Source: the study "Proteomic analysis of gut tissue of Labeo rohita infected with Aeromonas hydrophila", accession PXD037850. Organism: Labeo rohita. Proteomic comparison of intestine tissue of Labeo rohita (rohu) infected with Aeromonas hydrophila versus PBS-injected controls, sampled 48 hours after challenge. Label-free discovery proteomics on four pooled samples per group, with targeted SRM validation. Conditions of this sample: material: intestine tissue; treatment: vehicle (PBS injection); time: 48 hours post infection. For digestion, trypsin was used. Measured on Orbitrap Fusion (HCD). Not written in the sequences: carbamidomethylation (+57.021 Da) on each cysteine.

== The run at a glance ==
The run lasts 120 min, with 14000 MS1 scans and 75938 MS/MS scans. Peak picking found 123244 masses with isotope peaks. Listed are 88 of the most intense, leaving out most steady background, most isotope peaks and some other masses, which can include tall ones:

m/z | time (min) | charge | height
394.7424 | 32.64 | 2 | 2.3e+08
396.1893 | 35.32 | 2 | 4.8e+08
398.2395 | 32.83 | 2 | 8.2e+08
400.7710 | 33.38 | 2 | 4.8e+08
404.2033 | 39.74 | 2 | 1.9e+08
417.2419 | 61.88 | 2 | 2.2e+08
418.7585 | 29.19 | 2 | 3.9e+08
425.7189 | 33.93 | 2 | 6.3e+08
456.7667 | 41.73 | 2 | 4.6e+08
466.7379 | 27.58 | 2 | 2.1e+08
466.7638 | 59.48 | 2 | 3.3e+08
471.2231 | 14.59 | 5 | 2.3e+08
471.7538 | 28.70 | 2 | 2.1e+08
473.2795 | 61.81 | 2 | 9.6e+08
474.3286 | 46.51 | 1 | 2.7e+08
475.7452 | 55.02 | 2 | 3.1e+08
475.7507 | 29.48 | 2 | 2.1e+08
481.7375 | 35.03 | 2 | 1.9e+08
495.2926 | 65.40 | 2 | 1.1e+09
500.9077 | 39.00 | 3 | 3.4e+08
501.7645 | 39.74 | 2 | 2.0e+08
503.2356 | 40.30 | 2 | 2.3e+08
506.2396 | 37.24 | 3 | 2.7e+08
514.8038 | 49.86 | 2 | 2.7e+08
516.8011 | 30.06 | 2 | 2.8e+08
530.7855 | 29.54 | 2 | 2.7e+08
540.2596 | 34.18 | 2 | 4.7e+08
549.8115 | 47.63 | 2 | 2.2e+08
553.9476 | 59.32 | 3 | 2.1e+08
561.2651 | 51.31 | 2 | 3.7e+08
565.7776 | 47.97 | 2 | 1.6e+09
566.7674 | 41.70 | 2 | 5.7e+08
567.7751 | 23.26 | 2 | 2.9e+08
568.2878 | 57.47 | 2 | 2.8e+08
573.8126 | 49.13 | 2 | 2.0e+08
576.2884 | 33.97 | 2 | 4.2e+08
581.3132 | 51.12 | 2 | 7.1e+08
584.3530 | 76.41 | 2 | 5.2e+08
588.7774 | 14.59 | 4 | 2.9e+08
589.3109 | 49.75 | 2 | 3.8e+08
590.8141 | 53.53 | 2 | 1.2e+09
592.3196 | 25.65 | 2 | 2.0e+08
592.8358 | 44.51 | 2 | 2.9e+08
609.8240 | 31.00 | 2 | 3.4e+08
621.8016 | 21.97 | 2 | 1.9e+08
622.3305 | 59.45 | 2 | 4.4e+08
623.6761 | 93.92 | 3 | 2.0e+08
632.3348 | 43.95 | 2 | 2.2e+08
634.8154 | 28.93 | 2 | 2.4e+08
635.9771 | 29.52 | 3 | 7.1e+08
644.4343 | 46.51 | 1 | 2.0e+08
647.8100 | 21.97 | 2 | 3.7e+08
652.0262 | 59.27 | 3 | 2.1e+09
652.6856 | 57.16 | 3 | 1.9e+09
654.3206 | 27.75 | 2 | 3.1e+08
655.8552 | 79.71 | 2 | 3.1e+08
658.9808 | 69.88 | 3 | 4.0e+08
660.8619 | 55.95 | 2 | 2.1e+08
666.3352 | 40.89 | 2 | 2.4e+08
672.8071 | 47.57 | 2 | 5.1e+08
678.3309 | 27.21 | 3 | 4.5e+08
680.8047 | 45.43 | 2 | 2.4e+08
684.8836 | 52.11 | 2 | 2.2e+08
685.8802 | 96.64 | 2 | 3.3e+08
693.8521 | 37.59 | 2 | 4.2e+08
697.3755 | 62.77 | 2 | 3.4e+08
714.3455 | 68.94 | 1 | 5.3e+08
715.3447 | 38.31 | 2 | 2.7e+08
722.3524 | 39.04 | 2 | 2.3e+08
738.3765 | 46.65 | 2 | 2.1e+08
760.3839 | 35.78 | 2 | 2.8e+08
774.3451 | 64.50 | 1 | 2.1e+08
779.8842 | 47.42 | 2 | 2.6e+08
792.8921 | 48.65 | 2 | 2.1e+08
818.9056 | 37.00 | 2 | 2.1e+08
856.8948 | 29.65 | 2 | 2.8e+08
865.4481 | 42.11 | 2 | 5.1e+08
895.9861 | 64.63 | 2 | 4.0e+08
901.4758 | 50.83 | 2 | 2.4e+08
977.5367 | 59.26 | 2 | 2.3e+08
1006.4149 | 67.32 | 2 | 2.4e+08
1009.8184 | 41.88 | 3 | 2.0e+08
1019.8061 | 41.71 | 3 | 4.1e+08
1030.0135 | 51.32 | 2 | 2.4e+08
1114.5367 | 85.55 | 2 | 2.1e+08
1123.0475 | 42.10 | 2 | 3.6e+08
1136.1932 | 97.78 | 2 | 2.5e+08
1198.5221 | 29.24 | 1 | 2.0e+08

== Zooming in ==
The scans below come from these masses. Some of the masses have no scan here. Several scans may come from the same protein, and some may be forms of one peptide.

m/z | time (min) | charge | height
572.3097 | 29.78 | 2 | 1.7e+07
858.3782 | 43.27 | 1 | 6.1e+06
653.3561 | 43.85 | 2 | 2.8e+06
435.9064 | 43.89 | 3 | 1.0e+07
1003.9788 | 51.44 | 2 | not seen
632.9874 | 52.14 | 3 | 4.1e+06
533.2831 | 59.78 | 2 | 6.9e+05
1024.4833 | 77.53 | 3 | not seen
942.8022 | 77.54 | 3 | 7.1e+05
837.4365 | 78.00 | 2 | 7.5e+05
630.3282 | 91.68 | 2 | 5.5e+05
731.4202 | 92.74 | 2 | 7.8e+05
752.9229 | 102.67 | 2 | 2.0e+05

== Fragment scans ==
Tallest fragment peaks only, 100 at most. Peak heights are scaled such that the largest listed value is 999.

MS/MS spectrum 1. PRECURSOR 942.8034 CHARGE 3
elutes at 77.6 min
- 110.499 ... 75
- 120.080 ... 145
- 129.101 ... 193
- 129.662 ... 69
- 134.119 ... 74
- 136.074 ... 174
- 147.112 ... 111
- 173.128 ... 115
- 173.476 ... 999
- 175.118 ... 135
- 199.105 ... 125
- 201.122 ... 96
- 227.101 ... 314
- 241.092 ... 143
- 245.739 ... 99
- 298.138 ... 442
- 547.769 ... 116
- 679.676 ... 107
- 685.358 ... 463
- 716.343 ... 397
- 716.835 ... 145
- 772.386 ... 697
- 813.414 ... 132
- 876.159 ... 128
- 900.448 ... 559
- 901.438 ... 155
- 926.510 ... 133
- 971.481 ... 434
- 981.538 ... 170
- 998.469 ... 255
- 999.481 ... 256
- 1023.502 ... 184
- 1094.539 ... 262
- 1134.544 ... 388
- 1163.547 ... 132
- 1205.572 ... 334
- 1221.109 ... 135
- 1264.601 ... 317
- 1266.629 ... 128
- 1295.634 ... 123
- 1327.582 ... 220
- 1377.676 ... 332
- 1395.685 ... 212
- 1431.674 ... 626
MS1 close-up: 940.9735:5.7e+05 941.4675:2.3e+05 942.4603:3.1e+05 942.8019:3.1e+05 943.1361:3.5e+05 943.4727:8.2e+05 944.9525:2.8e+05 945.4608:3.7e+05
Peaks accounted for: y1+ +R at 175.118, y6+ at 685.358, y7+ +S at 772.386, y8+ +Q at 900.448, y9+ +A at 971.481, y10+ +Y at 1134.544, y11+ +A at 1205.572, y13+ +PE at 1431.674, y13++ at 716.343, b2+ +SL at 201.122, b9+ at 1023.502, b10+ +A at 1094.539, b10++ at 547.769, b13+ +STL at 1395.685, b11-H2O+ at 1163.547, b12-H2O+ at 1264.601, b13-H2O+ at 1377.676, a2+ at 173.128, internal PE-CO at 199.105, internal PE at 227.101, internal PEA at 298.138, Imm-Y at 136.074
Proposed peptide: SLIDSLHEQASTLPEAYAQSPQVEGR (0.90)

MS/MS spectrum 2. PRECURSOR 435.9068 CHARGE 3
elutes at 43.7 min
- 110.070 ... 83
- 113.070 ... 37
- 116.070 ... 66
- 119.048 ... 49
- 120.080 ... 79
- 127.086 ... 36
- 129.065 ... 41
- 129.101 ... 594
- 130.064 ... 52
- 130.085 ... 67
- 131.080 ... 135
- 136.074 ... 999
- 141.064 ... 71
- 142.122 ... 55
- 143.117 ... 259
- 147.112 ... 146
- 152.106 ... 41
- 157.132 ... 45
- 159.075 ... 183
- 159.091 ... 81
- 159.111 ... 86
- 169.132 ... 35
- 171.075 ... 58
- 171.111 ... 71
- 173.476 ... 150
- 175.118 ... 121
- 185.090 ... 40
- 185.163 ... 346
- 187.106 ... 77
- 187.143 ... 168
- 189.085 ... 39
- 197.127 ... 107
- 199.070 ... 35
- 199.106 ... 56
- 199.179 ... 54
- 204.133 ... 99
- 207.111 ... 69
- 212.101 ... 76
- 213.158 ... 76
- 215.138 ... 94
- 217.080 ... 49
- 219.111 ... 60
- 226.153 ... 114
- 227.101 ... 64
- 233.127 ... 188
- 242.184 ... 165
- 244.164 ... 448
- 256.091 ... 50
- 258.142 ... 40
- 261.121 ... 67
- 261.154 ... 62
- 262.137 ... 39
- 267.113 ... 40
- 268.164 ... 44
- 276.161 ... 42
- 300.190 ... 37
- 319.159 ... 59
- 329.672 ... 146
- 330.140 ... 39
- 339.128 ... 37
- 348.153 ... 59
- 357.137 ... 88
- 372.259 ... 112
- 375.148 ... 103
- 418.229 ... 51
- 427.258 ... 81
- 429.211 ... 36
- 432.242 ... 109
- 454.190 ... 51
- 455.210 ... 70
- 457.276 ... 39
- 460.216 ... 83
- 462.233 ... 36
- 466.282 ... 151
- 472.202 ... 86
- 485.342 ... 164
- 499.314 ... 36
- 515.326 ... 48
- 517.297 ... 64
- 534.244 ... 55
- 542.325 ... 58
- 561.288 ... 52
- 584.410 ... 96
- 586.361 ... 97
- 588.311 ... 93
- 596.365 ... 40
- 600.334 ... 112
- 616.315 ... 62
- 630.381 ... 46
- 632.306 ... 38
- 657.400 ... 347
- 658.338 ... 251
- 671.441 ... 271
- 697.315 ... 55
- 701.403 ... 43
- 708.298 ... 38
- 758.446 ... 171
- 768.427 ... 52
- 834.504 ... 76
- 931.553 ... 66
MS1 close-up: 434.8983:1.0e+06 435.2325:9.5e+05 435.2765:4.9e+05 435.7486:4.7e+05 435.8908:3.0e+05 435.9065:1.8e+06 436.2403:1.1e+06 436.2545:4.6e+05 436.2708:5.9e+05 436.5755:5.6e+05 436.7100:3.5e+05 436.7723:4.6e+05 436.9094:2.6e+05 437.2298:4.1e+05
Peaks accounted for: y1+ +K at 147.112, y2+ +P at 244.164, y3+ +K at 372.259, y4+ +L at 485.342, y5+ +V at 584.410, y6+ +S at 671.441, y7+ +Y at 834.504, y8+ +P at 931.553, y8++ at 466.282, b2+ +TG at 159.075, b4+ +TD at 375.148, b5+ +P at 472.202, y1-H2O+ at 129.101, y1-NH3+ at 130.085, y2-H2O+ at 226.153, y8-H2O++ at 457.276, b2-H2O+ at 141.064, b4-H2O+ at 357.137, b5-H2O+ at 454.190, a2+ at 131.080, internal SVL at 300.190, internal PYS-H2O at 330.140, internal PYS at 348.153, Imm-Y at 136.074
Proposed peptide: TGTDPYSVLKPK (0.99)

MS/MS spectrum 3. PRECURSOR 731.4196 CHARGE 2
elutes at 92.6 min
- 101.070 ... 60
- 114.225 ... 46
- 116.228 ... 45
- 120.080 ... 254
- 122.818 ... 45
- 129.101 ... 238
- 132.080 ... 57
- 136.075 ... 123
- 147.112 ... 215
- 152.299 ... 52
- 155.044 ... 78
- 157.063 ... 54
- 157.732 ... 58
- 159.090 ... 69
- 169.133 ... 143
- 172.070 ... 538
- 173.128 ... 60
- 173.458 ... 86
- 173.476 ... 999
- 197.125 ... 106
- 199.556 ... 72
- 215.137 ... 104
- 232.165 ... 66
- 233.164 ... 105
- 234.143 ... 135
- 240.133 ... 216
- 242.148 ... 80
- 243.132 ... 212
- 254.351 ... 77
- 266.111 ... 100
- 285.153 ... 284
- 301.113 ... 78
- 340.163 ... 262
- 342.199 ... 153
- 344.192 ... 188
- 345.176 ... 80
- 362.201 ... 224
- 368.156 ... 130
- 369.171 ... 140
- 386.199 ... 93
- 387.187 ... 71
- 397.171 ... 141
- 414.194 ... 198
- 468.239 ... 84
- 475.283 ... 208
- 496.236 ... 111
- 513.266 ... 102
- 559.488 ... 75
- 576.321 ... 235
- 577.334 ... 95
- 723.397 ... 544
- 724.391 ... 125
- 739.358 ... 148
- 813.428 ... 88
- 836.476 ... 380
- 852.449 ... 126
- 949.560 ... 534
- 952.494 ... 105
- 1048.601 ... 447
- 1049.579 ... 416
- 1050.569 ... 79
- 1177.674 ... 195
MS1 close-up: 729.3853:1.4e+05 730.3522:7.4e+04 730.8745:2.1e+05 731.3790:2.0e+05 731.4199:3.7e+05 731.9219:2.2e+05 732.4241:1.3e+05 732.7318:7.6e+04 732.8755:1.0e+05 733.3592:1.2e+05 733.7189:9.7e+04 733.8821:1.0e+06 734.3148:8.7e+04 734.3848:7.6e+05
Peaks accounted for: y1+ +K at 147.112, y2+ +S at 234.143, y3+ +Q at 362.201, y4+ +I at 475.283, y6+ +FT at 723.397, y7+ +L at 836.476, y8+ +L at 949.560, y10+ +EV at 1177.674, b2+ +GN at 172.070, b3+ +L at 285.153, b4+ +E at 414.194, b5+ +V at 513.266, y1-H2O+ at 129.101, y3-H2O+ at 344.192, y3-NH3+ at 345.176, b2-NH3+ at 155.044, b4-NH3+ at 397.171, b5-NH3+ at 496.236, a4+ at 386.199, internal TI-H2O at 197.125, internal TI at 215.137, internal IQ at 242.148, internal LE at 243.132, internal LEV at 342.199, Imm-Q at 101.070, Imm-F at 120.080
Proposed peptide: GNLEVLLFTIQSK (0.99)

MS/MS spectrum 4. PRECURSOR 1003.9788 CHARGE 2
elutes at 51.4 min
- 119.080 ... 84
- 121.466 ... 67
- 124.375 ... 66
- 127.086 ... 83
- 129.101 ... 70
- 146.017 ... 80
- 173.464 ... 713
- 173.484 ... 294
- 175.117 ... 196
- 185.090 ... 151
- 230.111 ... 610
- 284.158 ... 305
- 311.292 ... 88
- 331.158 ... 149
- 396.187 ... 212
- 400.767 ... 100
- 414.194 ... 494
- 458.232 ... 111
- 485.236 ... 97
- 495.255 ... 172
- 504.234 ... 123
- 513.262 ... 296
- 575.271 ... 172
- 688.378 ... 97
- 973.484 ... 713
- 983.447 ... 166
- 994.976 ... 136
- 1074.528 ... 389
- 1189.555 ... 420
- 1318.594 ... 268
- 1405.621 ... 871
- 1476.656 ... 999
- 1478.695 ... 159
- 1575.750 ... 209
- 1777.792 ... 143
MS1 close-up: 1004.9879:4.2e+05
Peaks accounted for: y1+ +R at 175.117, y4+ +EAE at 504.234, y5+ +A at 575.271, y9+ at 973.484, y10+ +T at 1074.528, y11+ +D at 1189.555, y12+ +E at 1318.594, y13+ +S at 1405.621, y14+ +A at 1476.656, b2+ +TQ at 230.111, b3+ +T at 331.158, b4-H2O+ at 414.194, b5-H2O+ at 513.262
Proposed peptide: TQTTVASEDTPTSLAEAER (0.99)

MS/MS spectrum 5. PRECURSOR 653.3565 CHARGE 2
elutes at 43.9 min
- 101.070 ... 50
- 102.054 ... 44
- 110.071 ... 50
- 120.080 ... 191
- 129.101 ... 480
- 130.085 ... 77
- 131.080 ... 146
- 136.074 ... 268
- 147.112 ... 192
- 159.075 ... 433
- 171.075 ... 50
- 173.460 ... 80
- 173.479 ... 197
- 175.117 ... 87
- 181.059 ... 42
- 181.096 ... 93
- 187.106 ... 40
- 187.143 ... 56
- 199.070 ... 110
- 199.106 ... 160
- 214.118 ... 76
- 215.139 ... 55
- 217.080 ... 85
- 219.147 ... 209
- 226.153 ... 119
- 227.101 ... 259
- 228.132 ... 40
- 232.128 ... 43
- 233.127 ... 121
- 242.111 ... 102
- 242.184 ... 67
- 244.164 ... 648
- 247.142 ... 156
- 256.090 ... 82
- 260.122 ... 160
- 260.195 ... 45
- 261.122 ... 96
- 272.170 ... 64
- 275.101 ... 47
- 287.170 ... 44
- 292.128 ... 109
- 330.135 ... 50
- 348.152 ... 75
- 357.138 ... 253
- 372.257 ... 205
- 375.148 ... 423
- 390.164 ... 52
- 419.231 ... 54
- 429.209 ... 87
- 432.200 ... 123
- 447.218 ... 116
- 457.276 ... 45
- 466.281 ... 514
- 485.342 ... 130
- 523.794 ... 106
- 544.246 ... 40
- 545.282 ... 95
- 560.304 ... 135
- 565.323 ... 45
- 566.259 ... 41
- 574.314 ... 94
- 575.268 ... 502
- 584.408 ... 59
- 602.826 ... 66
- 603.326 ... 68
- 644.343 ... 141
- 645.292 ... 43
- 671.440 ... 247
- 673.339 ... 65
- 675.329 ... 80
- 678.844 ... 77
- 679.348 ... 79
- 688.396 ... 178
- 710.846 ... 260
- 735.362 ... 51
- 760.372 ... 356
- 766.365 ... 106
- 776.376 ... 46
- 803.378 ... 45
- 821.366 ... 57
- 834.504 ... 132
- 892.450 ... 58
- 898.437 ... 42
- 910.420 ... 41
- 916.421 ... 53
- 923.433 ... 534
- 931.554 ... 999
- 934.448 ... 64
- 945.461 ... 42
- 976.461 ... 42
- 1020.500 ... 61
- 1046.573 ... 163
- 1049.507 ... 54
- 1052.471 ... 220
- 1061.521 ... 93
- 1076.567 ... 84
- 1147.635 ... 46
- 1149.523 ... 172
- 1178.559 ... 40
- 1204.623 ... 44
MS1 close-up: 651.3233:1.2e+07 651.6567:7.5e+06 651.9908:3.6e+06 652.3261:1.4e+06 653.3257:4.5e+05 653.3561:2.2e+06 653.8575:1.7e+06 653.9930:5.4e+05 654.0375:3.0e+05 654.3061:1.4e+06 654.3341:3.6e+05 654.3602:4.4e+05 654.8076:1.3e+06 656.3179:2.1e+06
The same neutral mass as scan 2, in a different charge state and at about the same time. Shared peaks include scan 2's y2+, y3+, y4+, y5+, y6+, y7+, y8+ and y8++.
Peaks accounted for: y1+ +K at 147.112, y2+ +P at 244.164, y3+ +K at 372.257, y4+ +L at 485.342, y5+ +V at 584.408, y6+ +S at 671.440, y7+ +Y at 834.504, y8+ +P at 931.554, y8++ at 466.281, y9+ +D at 1046.573, y9++ at 523.794, y10+ +T at 1147.635, y10++ at 574.314, y11++ +G at 602.826, b2+ +TG at 159.075, b3+ +T at 260.122, b4+ +D at 375.148, b8+ at 821.366, b9+ +L at 934.448, y1-H2O+ at 129.101, y1-NH3+ at 130.085, y2-H2O+ at 226.153, y8-H2O++ at 457.276, b3-H2O+ at 242.111, b4-H2O+ at 357.138, a2+ at 131.080, a3+ at 232.128, p-H2O++ at 644.343, internal SV at 187.106, internal TD-H2O at 199.070, internal TD at 217.080, internal PY-CO at 233.127, internal LK at 242.184, internal PY at 261.122, internal PYS at 348.152, internal PYSV at 447.218, internal PYSVL at 560.304, internal PYSVLK at 688.396, Imm-Y at 136.074, y11++ isotope at 603.326
Proposed peptide: TGTDPYSVLKPK (0.99)

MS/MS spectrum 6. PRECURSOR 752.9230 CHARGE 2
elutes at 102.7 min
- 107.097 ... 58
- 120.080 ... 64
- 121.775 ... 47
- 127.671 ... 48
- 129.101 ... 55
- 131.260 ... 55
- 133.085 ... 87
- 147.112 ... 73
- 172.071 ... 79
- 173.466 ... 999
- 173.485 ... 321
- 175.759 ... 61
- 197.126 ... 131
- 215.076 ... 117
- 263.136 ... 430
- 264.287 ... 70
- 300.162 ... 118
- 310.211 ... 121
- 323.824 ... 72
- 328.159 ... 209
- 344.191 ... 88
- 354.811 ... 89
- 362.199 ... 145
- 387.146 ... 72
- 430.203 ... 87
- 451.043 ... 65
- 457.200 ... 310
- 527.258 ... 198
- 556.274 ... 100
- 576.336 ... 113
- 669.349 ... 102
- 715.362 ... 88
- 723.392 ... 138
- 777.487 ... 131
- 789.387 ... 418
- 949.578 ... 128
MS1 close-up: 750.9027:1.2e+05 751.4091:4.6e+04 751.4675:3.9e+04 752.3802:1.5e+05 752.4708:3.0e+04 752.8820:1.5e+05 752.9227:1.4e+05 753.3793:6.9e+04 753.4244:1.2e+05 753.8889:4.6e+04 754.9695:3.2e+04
Relative to scan 3, the neutral mass is about 43.01 Da heavier. Shared peaks include that scan's y1+, y3+, y6+ and y8+. Moved by the same mass: scan 3's b2+ to 215.076, b3+ to 328.159, b4+ to 457.200, b5+ to 556.274.
Peaks accounted for: y1+ +K at 147.112, y3+ +QS at 362.199, y5+ +TI at 576.336, y6+ +F at 723.392, y8+ +LL at 949.578, b2+ +[Carbamyl]-GN at 215.076, b3+ +L at 328.159, b4+ +E at 457.200, b5+ +V at 556.274, b6+ +L at 669.349, y1-H2O+ at 129.101, y3-H2O+ at 344.191, a3+ at 300.162, Imm-F at 120.080
Proposed peptide: [Carbamyl]-GNLEVLLFTIQSK (0.85)

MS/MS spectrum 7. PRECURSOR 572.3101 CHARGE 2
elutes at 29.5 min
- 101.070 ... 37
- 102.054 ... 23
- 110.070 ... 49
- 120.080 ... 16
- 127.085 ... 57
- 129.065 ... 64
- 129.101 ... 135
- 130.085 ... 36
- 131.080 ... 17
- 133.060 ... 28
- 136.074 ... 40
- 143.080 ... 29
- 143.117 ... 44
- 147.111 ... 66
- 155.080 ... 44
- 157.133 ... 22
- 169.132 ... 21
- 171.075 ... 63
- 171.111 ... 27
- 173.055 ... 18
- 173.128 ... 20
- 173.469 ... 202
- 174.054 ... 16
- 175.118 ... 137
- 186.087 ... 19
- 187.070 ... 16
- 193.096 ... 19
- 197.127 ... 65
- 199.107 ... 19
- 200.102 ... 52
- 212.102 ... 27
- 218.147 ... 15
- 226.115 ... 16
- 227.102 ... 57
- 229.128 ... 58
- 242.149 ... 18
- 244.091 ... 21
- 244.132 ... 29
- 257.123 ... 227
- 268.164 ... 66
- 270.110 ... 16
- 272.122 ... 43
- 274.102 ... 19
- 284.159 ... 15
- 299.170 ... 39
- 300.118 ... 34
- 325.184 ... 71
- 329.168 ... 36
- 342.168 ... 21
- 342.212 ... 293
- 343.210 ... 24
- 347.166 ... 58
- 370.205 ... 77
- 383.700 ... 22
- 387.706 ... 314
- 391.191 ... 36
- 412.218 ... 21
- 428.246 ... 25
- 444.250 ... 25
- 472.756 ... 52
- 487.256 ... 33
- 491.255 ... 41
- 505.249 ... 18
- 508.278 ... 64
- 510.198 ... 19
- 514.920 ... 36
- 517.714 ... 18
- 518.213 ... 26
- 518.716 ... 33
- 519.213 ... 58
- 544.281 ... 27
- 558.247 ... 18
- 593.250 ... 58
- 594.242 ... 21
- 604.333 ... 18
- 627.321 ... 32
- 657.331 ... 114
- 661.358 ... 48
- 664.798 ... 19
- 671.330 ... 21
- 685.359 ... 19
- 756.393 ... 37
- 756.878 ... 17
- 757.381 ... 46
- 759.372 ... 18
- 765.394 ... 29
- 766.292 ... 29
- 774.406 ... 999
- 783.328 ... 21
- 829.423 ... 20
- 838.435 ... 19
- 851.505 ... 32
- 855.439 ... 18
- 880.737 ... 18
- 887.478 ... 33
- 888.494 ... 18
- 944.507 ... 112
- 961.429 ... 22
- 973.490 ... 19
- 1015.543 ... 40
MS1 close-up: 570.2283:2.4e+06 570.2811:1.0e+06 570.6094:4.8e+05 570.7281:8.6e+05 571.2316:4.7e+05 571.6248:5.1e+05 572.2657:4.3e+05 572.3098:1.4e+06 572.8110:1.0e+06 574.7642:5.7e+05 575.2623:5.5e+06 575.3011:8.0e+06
Peaks accounted for: no ion series assigned
Proposed peptide: unidentified

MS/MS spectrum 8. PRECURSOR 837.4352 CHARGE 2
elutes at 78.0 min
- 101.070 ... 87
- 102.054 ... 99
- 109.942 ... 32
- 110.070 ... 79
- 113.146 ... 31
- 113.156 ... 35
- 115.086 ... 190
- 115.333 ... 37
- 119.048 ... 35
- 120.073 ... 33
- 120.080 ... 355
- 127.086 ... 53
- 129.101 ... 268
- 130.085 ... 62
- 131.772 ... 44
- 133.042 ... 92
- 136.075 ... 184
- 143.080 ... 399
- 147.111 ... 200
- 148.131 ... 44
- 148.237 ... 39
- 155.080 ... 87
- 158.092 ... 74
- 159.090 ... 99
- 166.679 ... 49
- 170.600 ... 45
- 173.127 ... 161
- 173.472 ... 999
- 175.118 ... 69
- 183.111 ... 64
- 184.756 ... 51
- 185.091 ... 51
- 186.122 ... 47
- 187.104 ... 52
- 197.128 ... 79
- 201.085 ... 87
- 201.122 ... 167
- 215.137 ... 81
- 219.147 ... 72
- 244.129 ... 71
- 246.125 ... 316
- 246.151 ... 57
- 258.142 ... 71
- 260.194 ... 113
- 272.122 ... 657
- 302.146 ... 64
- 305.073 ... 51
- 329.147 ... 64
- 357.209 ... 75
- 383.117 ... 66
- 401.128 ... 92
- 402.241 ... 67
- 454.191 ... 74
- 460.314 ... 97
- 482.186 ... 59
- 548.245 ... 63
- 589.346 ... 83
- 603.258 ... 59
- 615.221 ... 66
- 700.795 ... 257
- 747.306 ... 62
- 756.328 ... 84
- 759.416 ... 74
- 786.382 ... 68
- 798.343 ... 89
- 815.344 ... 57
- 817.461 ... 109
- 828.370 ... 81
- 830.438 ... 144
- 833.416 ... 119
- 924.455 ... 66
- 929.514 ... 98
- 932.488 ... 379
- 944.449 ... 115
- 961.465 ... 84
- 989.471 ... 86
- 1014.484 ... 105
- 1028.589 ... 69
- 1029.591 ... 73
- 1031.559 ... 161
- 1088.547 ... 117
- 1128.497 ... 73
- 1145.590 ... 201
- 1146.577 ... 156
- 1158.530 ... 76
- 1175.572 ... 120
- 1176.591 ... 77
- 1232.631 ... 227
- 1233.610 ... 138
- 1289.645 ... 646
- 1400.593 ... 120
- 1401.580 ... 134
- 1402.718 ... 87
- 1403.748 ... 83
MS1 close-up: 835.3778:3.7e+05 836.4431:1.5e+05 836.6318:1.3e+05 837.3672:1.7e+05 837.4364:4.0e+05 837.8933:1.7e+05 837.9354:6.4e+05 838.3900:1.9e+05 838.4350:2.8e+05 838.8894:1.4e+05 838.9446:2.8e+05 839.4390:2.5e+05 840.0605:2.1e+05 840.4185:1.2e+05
Peaks accounted for: y1+ +K at 147.111, y2+ +I at 260.194, y4+ +SL at 460.314, y5+ +E at 589.346, y7+ +EV at 817.461, y8+ +D at 932.488, y9+ +V at 1031.559, y10+ +N at 1145.590, y11+ +S at 1232.631, y12+ +G at 1289.645, y13+ +L at 1402.718, b2+ +AA at 143.080, b3+ +E at 272.122, y1-H2O+ at 129.101, y1-NH3+ at 130.085, a2+ at 115.086, a3+ at 244.129, internal LGS at 258.142, Imm-E at 102.054
Proposed peptide: AAELGSNVDEVESLIK (0.99)

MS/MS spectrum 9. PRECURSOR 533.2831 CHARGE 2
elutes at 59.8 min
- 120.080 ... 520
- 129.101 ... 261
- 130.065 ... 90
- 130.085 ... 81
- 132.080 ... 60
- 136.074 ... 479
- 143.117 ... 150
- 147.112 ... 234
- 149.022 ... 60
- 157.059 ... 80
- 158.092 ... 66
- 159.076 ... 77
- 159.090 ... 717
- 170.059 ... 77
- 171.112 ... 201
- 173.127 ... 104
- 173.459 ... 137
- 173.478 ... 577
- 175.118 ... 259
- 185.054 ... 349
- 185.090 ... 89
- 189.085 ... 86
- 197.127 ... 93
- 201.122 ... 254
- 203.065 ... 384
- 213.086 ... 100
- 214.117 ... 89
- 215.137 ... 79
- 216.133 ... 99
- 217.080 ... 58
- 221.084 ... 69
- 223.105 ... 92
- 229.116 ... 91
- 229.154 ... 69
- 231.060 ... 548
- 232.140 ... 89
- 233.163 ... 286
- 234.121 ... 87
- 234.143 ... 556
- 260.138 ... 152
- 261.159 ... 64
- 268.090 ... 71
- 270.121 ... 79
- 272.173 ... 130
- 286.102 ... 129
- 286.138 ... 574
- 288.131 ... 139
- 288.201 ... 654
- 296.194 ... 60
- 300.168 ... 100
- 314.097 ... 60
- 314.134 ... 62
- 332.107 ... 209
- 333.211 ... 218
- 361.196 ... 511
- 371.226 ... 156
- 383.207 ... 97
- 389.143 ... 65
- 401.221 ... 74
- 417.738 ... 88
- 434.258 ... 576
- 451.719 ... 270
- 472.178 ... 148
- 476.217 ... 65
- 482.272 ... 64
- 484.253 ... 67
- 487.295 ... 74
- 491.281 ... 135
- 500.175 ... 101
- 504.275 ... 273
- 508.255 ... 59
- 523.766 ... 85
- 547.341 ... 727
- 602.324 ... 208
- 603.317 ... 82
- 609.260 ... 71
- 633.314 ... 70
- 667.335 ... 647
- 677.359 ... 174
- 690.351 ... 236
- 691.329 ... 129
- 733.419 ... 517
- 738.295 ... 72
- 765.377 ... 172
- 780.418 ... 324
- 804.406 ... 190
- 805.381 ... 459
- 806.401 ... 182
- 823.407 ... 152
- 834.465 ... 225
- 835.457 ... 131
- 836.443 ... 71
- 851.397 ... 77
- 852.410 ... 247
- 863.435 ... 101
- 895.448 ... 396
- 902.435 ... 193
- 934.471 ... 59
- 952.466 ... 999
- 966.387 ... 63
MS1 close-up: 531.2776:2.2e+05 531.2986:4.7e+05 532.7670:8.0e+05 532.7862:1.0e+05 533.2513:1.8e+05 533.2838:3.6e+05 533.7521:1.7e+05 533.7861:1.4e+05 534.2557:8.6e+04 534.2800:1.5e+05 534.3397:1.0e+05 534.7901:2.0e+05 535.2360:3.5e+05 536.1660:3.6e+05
Peaks accounted for: y1+ +R at 175.118, y2+ +L at 288.201, y4+ +TD at 504.275, y5+ +Y at 667.335, y6+ +L at 780.418, y7+ +D at 895.448, y8+ +G at 952.466, b2+ +IG at 171.112, b3+ +D at 286.138, y1-NH3+ at 158.092, a2+ at 143.117, Imm-Y at 136.074
Proposed peptide: IGDLYTDLR (0.99)
Likely co-fragmented peptide: DDTWITVSK, 2+, precursor 532.77. Ions: y1+ at 147.112, b2+ at 231.060, y2+ at 234.143, b3+ at 332.107, y3+ at 333.211, y4+ at 434.258, y5+ at 547.341, y6+ at 733.419, y7+ at 834.465

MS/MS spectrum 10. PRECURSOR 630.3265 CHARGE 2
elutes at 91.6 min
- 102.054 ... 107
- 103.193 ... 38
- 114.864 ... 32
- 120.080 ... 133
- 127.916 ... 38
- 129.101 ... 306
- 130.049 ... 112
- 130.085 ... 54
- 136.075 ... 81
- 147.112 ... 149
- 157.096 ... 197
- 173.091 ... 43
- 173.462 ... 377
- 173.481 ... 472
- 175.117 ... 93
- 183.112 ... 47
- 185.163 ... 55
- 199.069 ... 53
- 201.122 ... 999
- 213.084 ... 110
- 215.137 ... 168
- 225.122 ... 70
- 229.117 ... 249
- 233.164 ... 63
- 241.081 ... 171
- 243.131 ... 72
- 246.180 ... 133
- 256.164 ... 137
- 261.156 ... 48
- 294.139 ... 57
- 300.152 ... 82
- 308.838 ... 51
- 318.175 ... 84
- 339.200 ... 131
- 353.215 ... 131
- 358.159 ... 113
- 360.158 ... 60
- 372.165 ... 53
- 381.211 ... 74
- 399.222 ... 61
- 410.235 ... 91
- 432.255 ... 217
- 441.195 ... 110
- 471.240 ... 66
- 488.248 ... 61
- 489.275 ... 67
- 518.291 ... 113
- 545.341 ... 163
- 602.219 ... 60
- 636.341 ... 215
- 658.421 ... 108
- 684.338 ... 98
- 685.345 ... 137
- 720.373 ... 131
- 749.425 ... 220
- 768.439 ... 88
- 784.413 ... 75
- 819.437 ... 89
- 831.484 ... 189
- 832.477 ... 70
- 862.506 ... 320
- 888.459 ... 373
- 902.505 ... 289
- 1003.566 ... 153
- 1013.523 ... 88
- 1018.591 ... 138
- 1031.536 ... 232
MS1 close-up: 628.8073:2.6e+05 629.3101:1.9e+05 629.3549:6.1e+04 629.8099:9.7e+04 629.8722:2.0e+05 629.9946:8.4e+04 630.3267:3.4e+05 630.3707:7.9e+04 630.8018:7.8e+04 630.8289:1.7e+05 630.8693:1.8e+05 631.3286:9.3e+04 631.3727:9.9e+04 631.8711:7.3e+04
Peaks accounted for: y1+ +K at 147.112, y2+ +V at 246.180, y3+ +W at 432.255, y4+ +L at 545.341, y5+ +I at 658.421, y7+ +DE at 902.505, y8+ +E at 1031.536, b2+ +DL at 229.117, b3+ +E at 358.159, b5+ +DE at 602.219, y1-H2O+ at 129.101, y1-NH3+ at 130.085, y8-H2O+ at 1013.523, a2+ at 201.122, internal DEIL at 471.240, Imm-E at 102.054
Proposed peptide: DLEDEILWVK (0.90)
Likely co-fragmented peptide: ELGVLIFGIGSR, 2+, precursor 630.87. Ions: y1+ at 175.117, b2+ at 243.131, b3+ at 300.152, b4+ at 399.222, y5+ at 489.275, y6+ at 636.341, y7+ at 749.425, y8+ at 862.506, y10+ at 1018.591

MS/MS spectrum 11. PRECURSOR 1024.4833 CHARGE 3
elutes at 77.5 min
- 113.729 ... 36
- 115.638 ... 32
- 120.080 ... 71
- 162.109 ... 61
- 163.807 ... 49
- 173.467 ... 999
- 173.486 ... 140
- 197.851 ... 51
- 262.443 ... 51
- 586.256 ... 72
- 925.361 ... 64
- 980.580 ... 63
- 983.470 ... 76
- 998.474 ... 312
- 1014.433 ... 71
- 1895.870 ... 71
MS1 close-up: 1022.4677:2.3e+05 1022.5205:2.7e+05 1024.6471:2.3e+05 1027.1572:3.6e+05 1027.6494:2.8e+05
Peaks accounted for: no ion series assigned
Proposed peptide: none found

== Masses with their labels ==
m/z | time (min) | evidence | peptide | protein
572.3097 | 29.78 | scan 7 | no label | -
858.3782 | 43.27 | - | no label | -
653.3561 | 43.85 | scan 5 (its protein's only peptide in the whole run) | TGTDPYSVLKPK | Cytochrome c oxidase subunit 5B, mitochondrial (A0A498MS99) (rests on one peptide)
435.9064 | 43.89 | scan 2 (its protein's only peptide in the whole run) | TGTDPYSVLKPK | Cytochrome c oxidase subunit 5B, mitochondrial (A0A498MS99) (rests on one peptide)
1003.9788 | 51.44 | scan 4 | TQTTVASEDTPTSLAEAER | Spectrin beta chain (A0A498LI98)
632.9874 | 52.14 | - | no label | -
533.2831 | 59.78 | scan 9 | IGDLYTDLR | Spectrin beta chain (A0A498LI98)
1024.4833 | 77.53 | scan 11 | no label | -
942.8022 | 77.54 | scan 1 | SLIDSLHEQASTLPEAYAQSPQVEGR | Spectrin beta chain (A0A498LI98)
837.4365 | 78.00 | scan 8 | AAELGSNVDEVESLIK | Spectrin beta chain (A0A498LI98)
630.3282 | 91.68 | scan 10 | DLEDEILWVK | Spectrin beta chain (A0A498LI98)
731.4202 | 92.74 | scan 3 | GNLEVLLFTIQSK | Spectrin beta chain (A0A498LI98)
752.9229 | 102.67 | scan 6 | [Carbamyl]-GNLEVLLFTIQSK | Spectrin beta chain (A0A498LI98)

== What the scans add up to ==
- Scans 1, 3, 4, 6, 8, 9 and 10: 6 peptides of Spectrin beta chain (ROHU_022866, A0A498LI98). These scans cover residues 61-69, 346-358, 784-809, 1067-1085, 1479-1488 and 2033-2048 of its 2376 residues.